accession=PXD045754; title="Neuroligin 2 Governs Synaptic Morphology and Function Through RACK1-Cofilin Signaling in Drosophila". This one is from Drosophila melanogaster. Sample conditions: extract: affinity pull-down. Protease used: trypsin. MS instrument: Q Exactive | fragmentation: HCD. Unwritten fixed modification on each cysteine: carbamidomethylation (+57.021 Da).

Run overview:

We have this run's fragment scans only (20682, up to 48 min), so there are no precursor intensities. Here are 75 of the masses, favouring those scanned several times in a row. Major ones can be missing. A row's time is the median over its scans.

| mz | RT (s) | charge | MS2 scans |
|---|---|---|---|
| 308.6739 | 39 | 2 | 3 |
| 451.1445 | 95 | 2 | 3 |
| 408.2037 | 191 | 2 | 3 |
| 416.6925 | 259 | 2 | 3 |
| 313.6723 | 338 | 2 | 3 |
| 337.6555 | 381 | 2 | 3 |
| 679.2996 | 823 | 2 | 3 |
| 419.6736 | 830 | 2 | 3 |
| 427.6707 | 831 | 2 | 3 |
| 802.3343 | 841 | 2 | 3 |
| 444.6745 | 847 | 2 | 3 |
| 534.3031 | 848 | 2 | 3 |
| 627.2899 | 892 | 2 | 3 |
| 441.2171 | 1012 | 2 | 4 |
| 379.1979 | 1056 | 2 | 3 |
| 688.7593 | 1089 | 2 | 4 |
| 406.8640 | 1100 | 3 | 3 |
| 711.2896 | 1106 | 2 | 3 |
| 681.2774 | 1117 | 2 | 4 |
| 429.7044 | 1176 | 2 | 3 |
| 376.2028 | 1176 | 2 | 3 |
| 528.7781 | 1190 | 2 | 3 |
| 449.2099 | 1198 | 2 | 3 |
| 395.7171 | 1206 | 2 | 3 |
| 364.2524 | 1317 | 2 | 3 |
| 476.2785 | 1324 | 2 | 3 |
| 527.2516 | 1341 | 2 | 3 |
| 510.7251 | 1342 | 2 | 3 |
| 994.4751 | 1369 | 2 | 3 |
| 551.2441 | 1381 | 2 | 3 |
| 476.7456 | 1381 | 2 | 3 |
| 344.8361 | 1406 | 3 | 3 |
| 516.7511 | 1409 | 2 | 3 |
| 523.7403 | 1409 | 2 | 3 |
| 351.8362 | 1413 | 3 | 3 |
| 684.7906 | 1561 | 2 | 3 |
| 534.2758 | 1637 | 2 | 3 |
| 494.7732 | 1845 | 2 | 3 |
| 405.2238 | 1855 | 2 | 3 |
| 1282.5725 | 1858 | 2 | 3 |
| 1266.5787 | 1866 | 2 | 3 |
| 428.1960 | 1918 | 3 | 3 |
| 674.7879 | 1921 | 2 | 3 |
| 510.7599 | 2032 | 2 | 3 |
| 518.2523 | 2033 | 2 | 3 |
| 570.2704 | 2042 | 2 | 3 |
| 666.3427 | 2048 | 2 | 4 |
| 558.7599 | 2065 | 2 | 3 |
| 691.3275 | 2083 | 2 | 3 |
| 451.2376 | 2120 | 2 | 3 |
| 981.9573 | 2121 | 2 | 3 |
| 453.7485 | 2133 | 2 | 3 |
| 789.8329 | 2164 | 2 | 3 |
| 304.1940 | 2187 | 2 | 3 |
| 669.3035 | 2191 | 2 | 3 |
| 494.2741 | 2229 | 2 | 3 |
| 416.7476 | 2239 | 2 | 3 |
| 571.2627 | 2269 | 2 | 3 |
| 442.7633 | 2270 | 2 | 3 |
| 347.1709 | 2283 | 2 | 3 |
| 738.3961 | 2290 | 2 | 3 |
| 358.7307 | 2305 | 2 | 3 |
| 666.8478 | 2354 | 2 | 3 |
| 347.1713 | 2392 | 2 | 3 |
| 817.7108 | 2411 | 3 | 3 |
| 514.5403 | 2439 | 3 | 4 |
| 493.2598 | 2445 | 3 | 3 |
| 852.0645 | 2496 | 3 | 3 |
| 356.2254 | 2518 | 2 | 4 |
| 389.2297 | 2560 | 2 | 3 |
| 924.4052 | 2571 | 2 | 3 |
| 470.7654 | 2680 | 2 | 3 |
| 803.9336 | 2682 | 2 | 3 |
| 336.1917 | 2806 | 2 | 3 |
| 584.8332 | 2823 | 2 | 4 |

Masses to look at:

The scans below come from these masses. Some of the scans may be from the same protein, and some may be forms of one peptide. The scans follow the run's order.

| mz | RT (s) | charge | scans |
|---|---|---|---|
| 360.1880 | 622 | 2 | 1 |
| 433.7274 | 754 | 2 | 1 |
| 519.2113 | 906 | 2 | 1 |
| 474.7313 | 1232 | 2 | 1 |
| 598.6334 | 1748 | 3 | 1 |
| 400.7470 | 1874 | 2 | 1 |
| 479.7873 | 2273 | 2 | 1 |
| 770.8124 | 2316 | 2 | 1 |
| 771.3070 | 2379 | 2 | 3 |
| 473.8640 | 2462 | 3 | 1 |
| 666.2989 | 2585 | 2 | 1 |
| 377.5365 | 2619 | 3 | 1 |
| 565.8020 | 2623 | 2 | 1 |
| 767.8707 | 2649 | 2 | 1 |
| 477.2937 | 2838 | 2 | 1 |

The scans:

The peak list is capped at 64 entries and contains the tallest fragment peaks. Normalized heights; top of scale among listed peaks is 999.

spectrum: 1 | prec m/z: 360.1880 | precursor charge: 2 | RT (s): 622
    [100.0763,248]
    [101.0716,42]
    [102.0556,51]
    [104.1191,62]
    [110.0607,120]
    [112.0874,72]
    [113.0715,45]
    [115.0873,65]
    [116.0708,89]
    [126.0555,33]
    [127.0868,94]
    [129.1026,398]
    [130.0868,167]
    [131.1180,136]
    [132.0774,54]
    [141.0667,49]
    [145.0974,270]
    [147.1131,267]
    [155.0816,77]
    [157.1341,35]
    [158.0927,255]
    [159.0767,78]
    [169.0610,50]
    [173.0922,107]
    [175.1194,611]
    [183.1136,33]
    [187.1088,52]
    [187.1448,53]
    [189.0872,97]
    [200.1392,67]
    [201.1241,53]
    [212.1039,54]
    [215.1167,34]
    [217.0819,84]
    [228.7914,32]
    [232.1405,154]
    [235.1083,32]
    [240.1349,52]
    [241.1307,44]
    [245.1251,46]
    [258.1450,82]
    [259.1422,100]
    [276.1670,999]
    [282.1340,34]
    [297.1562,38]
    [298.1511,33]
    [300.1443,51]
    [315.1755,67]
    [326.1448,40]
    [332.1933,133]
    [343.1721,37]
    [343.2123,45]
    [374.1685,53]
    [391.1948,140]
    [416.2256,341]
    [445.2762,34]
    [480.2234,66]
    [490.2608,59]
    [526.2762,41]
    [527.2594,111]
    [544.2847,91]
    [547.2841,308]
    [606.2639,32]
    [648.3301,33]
Best candidate: ATGVDTR, 0.95
Protein: FGGY carbohydrate kinase domain-containing protein (Dmel\CG11594, Q9VZJ8)
Peak labels: immonium R-NH3 at 112.0874; int(TG-H2O) at 141.0667; a2 at 145.0974; b2-H2O at 155.0816; y1-NH3 at 158.0927; int(TG) at 159.0767; b2 at 173.0922; y1 at 175.1194; int(DT-CO) at 189.0872; b3-H2O at 212.1039; int(DT) at 217.0819; int(TGV-H2O) at 240.1349; int(TGV) at 258.1450; y2-NH3 at 259.1422; y2 at 276.1670; y3-NH3 at 374.1685; y3 at 391.1948; y4 at 490.2608; y5 at 547.2841; y6 at 648.3301

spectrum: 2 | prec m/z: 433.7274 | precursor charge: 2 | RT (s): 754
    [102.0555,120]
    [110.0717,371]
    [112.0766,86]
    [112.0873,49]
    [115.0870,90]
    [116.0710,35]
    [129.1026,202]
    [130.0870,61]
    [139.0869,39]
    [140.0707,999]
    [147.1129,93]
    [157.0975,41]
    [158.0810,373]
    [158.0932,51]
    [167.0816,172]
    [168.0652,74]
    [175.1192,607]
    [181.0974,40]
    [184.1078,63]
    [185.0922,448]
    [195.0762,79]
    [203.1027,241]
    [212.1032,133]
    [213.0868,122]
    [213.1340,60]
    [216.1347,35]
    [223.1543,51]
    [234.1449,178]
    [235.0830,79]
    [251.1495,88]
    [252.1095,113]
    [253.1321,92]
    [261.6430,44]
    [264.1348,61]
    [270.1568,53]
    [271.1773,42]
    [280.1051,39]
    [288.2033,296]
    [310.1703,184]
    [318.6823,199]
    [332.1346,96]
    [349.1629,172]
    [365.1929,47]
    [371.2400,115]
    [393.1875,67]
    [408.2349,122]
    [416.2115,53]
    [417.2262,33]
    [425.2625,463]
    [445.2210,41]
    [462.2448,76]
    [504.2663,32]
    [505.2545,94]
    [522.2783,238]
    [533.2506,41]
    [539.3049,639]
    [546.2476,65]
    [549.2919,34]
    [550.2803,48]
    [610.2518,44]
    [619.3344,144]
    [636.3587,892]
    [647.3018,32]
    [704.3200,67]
Best candidate: ETPNHLR, 0.99
Protein: BcDNA.GH08860 (Tps1, Q9Y119)
Peak labels: a1 at 102.0555; immonium H at 110.0717; immonium R-NH3 at 112.0873; y1-NH3 at 158.0932; y1 at 175.1192; int(PN-CO) at 184.1078; a2 at 203.1027; int(PN) at 212.1032; b2-H2O at 213.0868; int(HL-CO) at 223.1543; int(HL) at 251.1495; int(NH) at 252.1095; y4-NH3++ at 261.6430; y4++ at 270.1568; y2-NH3 at 271.1773; y2 at 288.2033; y5-NH3++ at 310.1703; y5++ at 318.6823; int(PNH) at 349.1629; int(NHL) at 365.1929; y3-NH3 at 408.2349; y3 at 425.2625; int(PNHL) at 462.2448; y4-NH3 at 522.2783; y4 at 539.3049; y5-NH3 at 619.3344; y5 at 636.3587

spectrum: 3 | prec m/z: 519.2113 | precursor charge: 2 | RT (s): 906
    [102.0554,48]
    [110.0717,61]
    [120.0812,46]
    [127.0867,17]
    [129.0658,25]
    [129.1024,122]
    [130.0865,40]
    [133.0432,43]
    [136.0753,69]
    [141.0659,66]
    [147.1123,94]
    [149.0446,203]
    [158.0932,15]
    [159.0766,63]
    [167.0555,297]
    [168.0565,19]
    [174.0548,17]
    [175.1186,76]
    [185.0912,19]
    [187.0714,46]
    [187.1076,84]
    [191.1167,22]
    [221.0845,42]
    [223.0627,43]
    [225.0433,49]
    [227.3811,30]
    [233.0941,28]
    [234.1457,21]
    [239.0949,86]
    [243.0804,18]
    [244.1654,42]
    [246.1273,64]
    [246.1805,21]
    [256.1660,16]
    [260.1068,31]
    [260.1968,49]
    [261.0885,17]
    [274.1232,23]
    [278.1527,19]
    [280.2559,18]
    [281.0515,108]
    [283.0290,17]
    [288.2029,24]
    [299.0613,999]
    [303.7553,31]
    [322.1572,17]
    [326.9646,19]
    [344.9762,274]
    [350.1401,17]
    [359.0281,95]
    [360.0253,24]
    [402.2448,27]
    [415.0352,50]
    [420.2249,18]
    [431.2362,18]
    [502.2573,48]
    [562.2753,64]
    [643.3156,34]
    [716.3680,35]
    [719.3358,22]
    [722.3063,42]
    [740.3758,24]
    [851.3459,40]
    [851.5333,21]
Best candidate: GEECCNLR, 0.90
Protein: IP20607p (CG34034-RA, B3DNG2)
Peak labels: immonium E at 102.0554; immonium C(cam) at 133.0432; y1-NH3 at 158.0932; a2 at 159.0766; y1 at 175.1186; b2 at 187.0714; y2 at 288.2029; y3 at 402.2448; y4 at 562.2753; y5 at 722.3063; y6 at 851.3459

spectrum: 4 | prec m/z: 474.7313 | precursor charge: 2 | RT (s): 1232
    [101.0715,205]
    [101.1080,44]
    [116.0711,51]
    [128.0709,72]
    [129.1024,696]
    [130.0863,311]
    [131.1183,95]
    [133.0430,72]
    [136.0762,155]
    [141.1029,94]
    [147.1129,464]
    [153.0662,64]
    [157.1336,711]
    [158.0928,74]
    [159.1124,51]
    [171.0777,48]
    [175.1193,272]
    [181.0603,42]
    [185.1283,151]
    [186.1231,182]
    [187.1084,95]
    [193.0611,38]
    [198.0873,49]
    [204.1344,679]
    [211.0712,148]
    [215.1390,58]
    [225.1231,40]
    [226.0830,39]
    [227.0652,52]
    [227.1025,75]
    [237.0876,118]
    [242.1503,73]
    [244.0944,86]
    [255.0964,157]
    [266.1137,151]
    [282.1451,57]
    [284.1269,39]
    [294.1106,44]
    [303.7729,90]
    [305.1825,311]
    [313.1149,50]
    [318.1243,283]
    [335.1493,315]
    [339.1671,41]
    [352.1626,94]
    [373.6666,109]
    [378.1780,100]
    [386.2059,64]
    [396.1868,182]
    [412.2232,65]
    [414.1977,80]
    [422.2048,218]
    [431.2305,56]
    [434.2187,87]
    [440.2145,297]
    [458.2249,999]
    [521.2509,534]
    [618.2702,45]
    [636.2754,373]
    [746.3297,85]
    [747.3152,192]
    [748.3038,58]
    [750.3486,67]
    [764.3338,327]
Best candidate: ALQDSVCR, 0.99
Protein: BcDNA.GH08860 (Tps1, Q9Y119)
Peak labels: immonium Q at 101.0715; immonium C(cam) at 133.0430; a2 at 157.1336; y1-NH3 at 158.0928; y1 at 175.1193; b2 at 185.1283; y2-NH3 at 318.1243; y2 at 335.1493; y6-H2O++ at 373.6666; y3 at 434.2187; y4 at 521.2509; y5-H2O at 618.2702; y5 at 636.2754; y6-H2O at 746.3297; y6-NH3 at 747.3152; y6 at 764.3338

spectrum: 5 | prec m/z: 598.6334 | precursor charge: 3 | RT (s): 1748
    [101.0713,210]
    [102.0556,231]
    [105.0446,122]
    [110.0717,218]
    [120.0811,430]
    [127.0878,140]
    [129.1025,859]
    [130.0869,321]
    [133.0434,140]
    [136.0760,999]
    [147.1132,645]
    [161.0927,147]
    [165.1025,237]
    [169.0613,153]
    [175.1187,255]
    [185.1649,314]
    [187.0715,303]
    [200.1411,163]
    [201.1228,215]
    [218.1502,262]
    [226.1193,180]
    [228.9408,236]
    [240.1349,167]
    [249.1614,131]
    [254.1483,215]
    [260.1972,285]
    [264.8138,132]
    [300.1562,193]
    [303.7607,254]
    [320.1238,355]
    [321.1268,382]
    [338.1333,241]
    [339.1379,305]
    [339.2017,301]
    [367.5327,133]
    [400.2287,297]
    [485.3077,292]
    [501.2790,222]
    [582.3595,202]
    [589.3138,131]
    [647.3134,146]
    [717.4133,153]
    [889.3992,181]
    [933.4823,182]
Best candidate: EGIVTSSDASEKEEIAK as its M+1 isotope, 0.99
Protein: Heat shock protein 75 kDa, mitochondrial (Trap1, A1Z6L9)
Peak labels: a1 at 102.0556; y1-H2O at 129.1025; y1-NH3 at 130.0869; y1 at 147.1132; b2-H2O at 169.0613; b2 at 187.0715; y2-H2O at 200.1411; y2-NH3 at 201.1228; y2 at 218.1502; b3 at 300.1562; y5 at 589.3138; y12++ at 647.3134; y6 at 717.4133; y8 at 933.4823

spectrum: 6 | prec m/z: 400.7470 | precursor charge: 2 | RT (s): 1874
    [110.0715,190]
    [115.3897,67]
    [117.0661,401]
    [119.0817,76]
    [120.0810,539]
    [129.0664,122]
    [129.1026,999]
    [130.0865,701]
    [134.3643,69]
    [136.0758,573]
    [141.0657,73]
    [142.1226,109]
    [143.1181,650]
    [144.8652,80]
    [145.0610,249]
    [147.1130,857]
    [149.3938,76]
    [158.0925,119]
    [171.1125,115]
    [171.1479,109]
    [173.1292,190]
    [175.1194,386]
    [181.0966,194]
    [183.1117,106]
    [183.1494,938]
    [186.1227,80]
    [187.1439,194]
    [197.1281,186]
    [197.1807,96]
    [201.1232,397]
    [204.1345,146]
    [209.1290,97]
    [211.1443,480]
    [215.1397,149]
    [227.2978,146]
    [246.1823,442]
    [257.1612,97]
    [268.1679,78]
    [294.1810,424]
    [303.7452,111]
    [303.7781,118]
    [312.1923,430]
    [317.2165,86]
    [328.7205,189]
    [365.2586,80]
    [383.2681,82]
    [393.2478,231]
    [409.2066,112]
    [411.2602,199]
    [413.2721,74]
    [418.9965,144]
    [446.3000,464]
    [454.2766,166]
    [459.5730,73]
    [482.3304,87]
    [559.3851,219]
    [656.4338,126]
Best candidate: GSPITVVK, 0.98
Protein: IP03390p (Sfp33A3-RA, C4XVH1)
Peak labels: a2 at 117.0661; y1-H2O at 129.1026; y1-NH3 at 130.0865; b2 at 145.0610; y1 at 147.1130; y4-NH3++ at 215.1397; y2 at 246.1823; int(PIT-H2O) at 294.1810; int(PIT) at 312.1923; y6++ at 328.7205; int(PITV) at 411.2602; y4 at 446.3000; y5 at 559.3851; y6 at 656.4338

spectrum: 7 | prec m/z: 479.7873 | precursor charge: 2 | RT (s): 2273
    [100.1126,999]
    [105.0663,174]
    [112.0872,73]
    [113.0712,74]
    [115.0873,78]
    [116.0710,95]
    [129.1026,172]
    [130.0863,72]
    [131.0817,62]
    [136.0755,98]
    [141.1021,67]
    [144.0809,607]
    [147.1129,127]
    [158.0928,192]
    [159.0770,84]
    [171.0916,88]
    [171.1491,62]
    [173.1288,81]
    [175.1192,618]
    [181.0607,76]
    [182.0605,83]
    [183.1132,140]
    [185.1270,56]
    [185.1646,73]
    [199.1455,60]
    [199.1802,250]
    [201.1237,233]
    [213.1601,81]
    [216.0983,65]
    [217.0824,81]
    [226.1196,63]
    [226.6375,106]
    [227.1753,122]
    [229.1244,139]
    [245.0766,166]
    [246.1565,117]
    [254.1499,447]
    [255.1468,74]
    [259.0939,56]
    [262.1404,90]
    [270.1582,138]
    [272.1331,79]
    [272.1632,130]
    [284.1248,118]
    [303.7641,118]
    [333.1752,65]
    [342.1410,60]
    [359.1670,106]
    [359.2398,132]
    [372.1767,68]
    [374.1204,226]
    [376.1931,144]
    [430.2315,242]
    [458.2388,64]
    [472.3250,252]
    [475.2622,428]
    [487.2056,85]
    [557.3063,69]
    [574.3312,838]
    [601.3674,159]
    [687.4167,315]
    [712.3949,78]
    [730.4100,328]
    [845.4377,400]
Best candidate: ASLIVVSNR, 0.99
Protein: BcDNA.GH08860 (Tps1, Q9Y119)
Peak labels: immonium R-NH3 at 112.0872; a2 at 131.0817; y1-NH3 at 158.0928; b2 at 159.0770; y1 at 175.1192; b3-H2O at 254.1499; y2-NH3 at 272.1331; b3 at 272.1632; y3-NH3 at 359.1670; y3 at 376.1931; y4-NH3 at 458.2388; y4 at 475.2622; y5-NH3 at 557.3063; y5 at 574.3312; y6 at 687.4167
Likely also present: IDEELIAR (2+, m/z 479.76): y2 at 246.1565; y3 at 359.2398; y4 at 472.3250; b4 at 487.2056; y5 at 601.3674; y6 at 730.4100; y7 at 845.4377

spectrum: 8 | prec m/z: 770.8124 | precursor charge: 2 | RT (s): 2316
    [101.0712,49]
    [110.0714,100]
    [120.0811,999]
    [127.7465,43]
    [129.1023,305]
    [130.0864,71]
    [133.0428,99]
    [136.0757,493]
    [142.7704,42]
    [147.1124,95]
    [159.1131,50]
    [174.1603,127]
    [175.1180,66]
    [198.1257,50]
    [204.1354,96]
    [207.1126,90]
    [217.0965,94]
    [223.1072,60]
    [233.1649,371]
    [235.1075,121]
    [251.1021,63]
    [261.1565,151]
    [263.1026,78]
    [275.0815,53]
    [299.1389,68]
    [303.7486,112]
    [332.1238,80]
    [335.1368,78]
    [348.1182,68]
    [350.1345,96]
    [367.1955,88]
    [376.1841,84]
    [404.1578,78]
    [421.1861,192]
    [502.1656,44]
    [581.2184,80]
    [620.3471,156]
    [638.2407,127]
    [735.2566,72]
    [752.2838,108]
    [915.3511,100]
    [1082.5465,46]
Best candidate: IFDSYYNGCCNK, 0.99
Protein: BcDNA.GH08860 (Tps1, Q9Y119)
Peak labels: immonium F at 120.0811; y1-H2O at 129.1023; y1-NH3 at 130.0864; immonium C(cam) at 133.0428; immonium Y at 136.0757; y1 at 147.1124; int(SY-CO) at 223.1072; a2 at 233.1649; int(FD-CO) at 235.1075; int(SY) at 251.1021; b2 at 261.1565; int(FD) at 263.1026; int(CN) at 275.0815; int(FDS-H2O) at 332.1238; int(YNG) at 335.1368; int(FDS) at 350.1345; b3 at 376.1841; y3-NH3 at 404.1578; y3 at 421.1861; y4 at 581.2184; y5 at 638.2407; y6-NH3 at 735.2566; y6 at 752.2838; y7 at 915.3511

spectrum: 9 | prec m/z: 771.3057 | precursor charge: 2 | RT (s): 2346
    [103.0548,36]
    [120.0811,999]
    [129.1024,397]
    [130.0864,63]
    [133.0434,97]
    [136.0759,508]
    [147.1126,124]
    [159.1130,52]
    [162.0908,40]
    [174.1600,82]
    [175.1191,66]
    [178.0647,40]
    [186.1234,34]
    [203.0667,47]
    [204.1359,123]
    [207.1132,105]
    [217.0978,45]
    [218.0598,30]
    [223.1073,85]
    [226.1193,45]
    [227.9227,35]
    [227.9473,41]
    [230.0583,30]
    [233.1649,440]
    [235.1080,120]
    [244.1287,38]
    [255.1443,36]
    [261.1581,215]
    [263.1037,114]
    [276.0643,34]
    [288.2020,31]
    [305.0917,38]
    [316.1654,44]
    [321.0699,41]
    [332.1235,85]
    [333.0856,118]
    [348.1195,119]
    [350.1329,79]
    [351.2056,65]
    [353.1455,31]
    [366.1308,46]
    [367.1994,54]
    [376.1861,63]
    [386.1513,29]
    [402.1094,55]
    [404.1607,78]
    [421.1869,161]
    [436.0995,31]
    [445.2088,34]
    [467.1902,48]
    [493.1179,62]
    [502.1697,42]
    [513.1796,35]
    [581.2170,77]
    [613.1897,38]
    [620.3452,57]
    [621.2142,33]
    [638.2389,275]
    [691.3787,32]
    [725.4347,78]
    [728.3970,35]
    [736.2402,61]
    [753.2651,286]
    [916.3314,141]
Compared with scan 8, the neutral mass is about 0.99 Da heavier. Recurring here: that scan's b2, b3, y1, y3, y4 and y5. Moved by the same mass: scan 8's y6 to 753.2651, y7 to 916.3314.
Best candidate: IFDSYYN[Deamidated]GCCNK, 0.99
Protein: BcDNA.GH08860 (Tps1, Q9Y119)
Peak labels: immonium F at 120.0811; y1-H2O at 129.1024; y1-NH3 at 130.0864; immonium C(cam) at 133.0434; immonium Y at 136.0759; y1 at 147.1126; int(DS) at 203.0667; int(GC) at 218.0598; a2 at 233.1649; int(FD-CO) at 235.1080; y2-NH3 at 244.1287; b2 at 261.1581; int(FD) at 263.1037; int(CC) at 321.0699; int(FDS-H2O) at 332.1235; int(N[Deamidated]GC) at 333.0856; int(DSY-H2O) at 348.1195; int(FDS) at 350.1329; int(DSY) at 366.1308; b3 at 376.1861; y3-NH3 at 404.1607; y3 at 421.1869; b4-H2O at 445.2088; int(N[Deamidated]GCC) at 493.1179; y4 at 581.2170; y5-NH3 at 621.2142; y5 at 638.2389; y6-NH3 at 736.2402; y6 at 753.2651; y7 at 916.3314

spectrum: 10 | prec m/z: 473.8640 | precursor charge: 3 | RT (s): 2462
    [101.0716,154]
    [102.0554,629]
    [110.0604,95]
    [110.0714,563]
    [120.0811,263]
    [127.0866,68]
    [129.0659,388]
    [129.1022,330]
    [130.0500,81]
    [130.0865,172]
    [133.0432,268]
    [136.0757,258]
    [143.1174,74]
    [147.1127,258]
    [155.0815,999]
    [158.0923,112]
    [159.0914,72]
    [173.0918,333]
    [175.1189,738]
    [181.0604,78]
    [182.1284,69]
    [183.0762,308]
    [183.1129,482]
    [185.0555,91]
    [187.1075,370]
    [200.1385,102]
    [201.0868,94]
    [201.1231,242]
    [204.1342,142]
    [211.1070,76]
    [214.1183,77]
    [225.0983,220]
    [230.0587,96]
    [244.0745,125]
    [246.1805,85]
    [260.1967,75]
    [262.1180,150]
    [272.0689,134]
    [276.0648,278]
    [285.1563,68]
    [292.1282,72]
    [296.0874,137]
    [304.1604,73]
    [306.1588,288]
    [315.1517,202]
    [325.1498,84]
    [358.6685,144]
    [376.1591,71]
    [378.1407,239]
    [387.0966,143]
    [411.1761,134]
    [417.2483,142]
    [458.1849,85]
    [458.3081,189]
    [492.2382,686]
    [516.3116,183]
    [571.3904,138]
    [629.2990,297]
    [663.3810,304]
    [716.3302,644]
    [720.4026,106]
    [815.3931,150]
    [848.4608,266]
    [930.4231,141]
Best candidate: EAECDVSHWMR, 0.99
Protein: BcDNA.GH08860 (Tps1, Q9Y119)
Peak labels: a1 at 102.0554; immonium H at 110.0714; immonium C(cam) at 133.0432; y1-NH3 at 158.0923; immonium W at 159.0914; a2 at 173.0918; y1 at 175.1189; b2-H2O at 183.0762; b2 at 201.0868; y2 at 306.1588; y4++ at 315.1517; y5++ at 358.6685; int(SHW) at 411.1761; y3 at 492.2382; y4 at 629.2990; y5 at 716.3302; y6 at 815.3931; y7 at 930.4231
Likely also present: VGQFVIER (2+, m/z 474.27): b3 at 285.1563; y2 at 304.1604; y3 at 417.2483; y4 at 516.3116; y5 at 663.3810; y7 at 848.4608

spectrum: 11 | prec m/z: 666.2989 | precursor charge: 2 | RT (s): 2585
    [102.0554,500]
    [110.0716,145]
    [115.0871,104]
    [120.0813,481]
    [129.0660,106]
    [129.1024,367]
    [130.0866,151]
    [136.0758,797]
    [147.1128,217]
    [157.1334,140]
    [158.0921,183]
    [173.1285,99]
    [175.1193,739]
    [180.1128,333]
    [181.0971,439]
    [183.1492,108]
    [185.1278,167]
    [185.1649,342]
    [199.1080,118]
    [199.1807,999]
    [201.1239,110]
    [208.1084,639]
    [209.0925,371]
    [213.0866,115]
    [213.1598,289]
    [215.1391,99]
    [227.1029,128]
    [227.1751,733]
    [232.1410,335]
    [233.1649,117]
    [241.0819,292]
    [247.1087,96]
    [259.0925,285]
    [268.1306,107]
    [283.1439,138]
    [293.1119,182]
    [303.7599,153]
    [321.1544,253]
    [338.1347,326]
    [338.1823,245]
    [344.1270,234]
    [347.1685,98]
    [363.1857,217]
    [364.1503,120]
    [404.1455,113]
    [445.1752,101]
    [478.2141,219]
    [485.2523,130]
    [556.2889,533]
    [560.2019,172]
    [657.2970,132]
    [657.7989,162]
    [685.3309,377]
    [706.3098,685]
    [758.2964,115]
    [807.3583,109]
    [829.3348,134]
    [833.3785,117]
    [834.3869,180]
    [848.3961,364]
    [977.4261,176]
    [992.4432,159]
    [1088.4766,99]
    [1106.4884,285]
Best candidate: QPEEYEAFYR, 0.99
Protein: Heat shock protein 75 kDa, mitochondrial (Trap1, A1Z6L9)
Peak labels: immonium E at 102.0554; immonium F at 120.0813; immonium Y at 136.0758; y1-NH3 at 158.0921; y1 at 175.1193; b2-H2O at 208.1084; b2-NH3 at 209.0925; y2-NH3 at 321.1544; b3-NH3 at 338.1347; y2 at 338.1823; int(YEA) at 364.1503; y3 at 485.2523; y4 at 556.2889; parent-H2O++ at 657.2970; parent-H2O++ 13C at 657.7989; y5 at 685.3309; b6-H2O at 758.2964; b7-H2O at 829.3348; y6 at 848.3961; y8-H2O at 1088.4766; y8 at 1106.4884
Likely also present: ILIANTPMDTDK (2+, m/z 666.35): y1 at 147.1128; b2 at 227.1751; y3 at 363.1857; y4 at 478.2141; y6 at 706.3098; y7 at 807.3583; y9 at 992.4432

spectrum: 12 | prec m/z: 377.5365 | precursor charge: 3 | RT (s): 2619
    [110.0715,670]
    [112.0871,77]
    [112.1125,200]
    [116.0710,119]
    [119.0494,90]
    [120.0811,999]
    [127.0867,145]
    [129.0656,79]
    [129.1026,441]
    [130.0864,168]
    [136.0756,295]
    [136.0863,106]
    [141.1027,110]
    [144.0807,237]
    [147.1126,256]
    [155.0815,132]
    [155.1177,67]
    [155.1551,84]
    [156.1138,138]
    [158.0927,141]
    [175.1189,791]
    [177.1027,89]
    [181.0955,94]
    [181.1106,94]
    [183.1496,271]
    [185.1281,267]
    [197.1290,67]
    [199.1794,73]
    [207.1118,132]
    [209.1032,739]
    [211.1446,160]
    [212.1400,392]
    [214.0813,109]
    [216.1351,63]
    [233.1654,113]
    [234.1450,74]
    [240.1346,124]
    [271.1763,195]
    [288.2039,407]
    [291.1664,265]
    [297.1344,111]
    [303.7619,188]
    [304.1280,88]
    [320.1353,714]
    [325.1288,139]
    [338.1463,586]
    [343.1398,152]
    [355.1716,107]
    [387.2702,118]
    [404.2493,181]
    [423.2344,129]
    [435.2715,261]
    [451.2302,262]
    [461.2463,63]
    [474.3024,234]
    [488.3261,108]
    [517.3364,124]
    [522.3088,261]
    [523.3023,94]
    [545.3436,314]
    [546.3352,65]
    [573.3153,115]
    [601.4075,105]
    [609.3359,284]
Best candidate: HAEIASSFIR, 0.99
Protein: GEO11443p1 (UQCR-6.4, Q500Y7)
Peak labels: immonium H at 110.0715; immonium R-NH3 at 112.0871; immonium F at 120.0811; y1-NH3 at 158.0927; y1 at 175.1189; a2 at 181.1106; int(IA) at 185.1281; b2 at 209.1032; y2-NH3 at 271.1763; y2 at 288.2039; b3-H2O at 320.1353; b3 at 338.1463; a4 at 423.2344; y3 at 435.2715; b4 at 451.2302; y4 at 522.3088; y5 at 609.3359

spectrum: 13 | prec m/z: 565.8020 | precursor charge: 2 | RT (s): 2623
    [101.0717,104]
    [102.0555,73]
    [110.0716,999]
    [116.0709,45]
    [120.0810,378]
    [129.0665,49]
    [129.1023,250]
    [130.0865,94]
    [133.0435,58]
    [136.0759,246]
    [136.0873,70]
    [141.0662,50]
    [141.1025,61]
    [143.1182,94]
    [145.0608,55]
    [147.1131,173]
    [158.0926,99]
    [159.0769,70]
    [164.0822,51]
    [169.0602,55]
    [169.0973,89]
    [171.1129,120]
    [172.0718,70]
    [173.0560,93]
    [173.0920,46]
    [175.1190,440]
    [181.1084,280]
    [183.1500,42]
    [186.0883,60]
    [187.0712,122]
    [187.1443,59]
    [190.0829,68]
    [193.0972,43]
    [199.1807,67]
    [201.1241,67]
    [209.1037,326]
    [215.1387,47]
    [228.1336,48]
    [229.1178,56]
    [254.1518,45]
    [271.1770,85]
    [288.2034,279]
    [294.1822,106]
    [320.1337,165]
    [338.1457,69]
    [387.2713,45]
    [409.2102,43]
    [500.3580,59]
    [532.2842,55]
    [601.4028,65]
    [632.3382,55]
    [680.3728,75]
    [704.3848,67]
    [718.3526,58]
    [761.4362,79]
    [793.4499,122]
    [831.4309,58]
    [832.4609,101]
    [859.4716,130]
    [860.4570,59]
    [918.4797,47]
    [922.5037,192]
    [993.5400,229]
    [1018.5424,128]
The same neutral mass as scan 12, in a different charge state and at about the same time. The peaks in common include that scan's b2, b3, y1 and y2.
Best candidate: HAEIASSFIR, 0.99
Protein: GEO11443p1 (UQCR-6.4, Q500Y7)
Peak labels: immonium E at 102.0555; immonium H at 110.0716; immonium F at 120.0810; int(AS-H2O) at 141.0662; y1-NH3 at 158.0926; int(AS) at 159.0769; y1 at 175.1190; a2 at 181.1084; b2 at 209.1037; y2-NH3 at 271.1770; y2 at 288.2034; b3-H2O at 320.1337; b3 at 338.1457; y6 at 680.3728; y7 at 793.4499; y8 at 922.5037; y9 at 993.5400

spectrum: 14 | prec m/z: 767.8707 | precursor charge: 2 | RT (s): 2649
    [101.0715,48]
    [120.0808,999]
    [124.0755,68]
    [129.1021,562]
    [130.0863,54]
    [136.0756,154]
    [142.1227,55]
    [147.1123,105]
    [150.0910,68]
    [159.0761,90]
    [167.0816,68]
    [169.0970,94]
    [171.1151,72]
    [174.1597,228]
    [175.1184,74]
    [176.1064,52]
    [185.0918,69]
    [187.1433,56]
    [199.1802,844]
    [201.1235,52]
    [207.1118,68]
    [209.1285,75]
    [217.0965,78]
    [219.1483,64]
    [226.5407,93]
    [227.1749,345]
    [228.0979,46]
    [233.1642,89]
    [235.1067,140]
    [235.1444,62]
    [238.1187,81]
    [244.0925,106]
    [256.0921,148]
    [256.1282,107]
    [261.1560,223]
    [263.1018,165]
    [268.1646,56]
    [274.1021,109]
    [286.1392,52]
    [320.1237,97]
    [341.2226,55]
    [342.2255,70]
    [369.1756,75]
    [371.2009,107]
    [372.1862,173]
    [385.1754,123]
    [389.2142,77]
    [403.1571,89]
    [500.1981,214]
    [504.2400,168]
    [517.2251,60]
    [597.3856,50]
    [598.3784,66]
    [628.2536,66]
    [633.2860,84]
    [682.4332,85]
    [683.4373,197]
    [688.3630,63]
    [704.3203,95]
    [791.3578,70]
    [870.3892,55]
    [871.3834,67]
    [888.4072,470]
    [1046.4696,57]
Best candidate: LLFDGTPSAEDQNK, 0.99
Protein: Endonuclease G inhibitor, isoform A (EndoGI, Q9V3V9)
Peak labels: immonium Q at 101.0715; immonium F at 120.0808; y1-H2O at 129.1021; y1-NH3 at 130.0863; y1 at 147.1123; int(GT) at 159.0761; int(PS-H2O) at 167.0816; int(PS) at 185.0918; a2 at 199.1802; b2 at 227.1749; int(FD-CO) at 235.1067; int(GTP-H2O) at 238.1187; int(DQ) at 244.0925; int(DGT-H2O) at 256.0921; int(GTP) at 256.1282; y2 at 261.1560; int(FD) at 263.1018; int(DGT) at 274.1021; int(TPS) at 286.1392; int(FDG) at 320.1237; y3-H2O at 371.2009; y3-NH3 at 372.1862; y3 at 389.2142; int(PSAED) at 500.1981; y4 at 504.2400; int(PSAEDQ) at 628.2536; y5 at 633.2860; y6 at 704.3203; y7 at 791.3578; y8-H2O at 870.3892; y8-NH3 at 871.3834; y8 at 888.4072; y10 at 1046.4696

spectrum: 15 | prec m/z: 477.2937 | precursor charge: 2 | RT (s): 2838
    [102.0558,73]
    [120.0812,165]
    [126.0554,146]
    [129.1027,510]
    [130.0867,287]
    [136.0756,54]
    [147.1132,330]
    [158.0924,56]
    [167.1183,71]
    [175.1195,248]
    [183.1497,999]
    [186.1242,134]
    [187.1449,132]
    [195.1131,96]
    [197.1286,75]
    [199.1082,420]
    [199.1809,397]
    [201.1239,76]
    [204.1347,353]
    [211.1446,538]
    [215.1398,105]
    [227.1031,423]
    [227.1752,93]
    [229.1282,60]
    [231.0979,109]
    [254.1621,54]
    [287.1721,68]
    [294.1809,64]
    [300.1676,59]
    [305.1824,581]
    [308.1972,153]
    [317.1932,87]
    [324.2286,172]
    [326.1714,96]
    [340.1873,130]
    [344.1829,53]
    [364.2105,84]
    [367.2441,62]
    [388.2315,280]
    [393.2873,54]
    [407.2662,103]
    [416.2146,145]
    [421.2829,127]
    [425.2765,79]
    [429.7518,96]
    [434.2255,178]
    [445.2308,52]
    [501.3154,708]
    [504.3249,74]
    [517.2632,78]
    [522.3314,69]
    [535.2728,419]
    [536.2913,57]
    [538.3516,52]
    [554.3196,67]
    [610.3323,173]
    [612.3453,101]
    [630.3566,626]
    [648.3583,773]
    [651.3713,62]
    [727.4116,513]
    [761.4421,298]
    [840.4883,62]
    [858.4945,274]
Best candidate: LLPELAAAR, 0.99
Protein: FGGY carbohydrate kinase domain-containing protein (Dmel\CG11594, Q9VZJ8)
Peak labels: immonium E at 102.0558; y1-NH3 at 158.0924; y1 at 175.1195; a2 at 199.1809; b2 at 227.1752; y2-NH3 at 229.1282; y3-NH3 at 300.1676; y3 at 317.1932; b3 at 324.2286; int(LPE) at 340.1873; y7++ at 364.2105; y4 at 388.2315; y5 at 501.3154; y6-H2O at 612.3453; y6 at 630.3566; y7 at 727.4116; y8 at 840.4883

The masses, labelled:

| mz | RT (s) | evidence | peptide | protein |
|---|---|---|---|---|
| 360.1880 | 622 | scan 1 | ATGVDTR | FGGY carbohydrate kinase domain-containing protein (Q9VZJ8) |
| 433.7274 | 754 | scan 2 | ETPNHLR | Tps1 |
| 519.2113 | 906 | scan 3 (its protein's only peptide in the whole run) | GEECCNLR | IP20607p (B3DNG2) (rests on one peptide) |
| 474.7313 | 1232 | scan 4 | ALQDSVCR | Tps1 |
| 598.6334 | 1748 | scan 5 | EGIVTSSDASEKEEIAK as its M+1 isotope | Trap1 |
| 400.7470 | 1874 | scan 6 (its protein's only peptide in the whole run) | GSPITVVK | Sfp33A3-RA (rests on one peptide) |
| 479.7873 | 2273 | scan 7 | ASLIVVSNR | Tps1 |
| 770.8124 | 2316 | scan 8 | IFDSYYNGCCNK | Tps1 |
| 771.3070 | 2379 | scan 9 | IFDSYYN[Deamidated]GCCNK | Tps1 |
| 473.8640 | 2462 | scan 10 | EAECDVSHWMR | Tps1 |
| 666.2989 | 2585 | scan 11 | QPEEYEAFYR | Trap1 |
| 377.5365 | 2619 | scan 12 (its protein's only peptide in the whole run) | HAEIASSFIR | UQCR-6.4 (rests on one peptide) |
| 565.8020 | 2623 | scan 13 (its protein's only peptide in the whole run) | HAEIASSFIR | UQCR-6.4 (rests on one peptide) |
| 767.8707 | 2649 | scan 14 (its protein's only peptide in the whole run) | LLFDGTPSAEDQNK | EndoGI (rests on one peptide) |
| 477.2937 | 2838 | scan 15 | LLPELAAAR | FGGY carbohydrate kinase domain-containing protein (Q9VZJ8) |

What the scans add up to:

- Scans 1 and 15: 2 peptides of FGGY carbohydrate kinase domain-containing protein (Dmel\CG11594, Q9VZJ8). These scans cover residues 173-179 and 360-368 of its 548 residues.
- Scans 2, 4, 7, 8, 9 and 10: 5 peptides of BcDNA.GH08860 (Tps1, Q9Y119). These scans cover residues 18-26, 107-118, 480-490, 628-635 and 653-659 of its 809 residues.
- Scans 5 and 11: 2 peptides of Heat shock protein 75 kDa, mitochondrial (Trap1, A1Z6L9). These scans cover residues 421-430 and 438-454 of its 691 residues.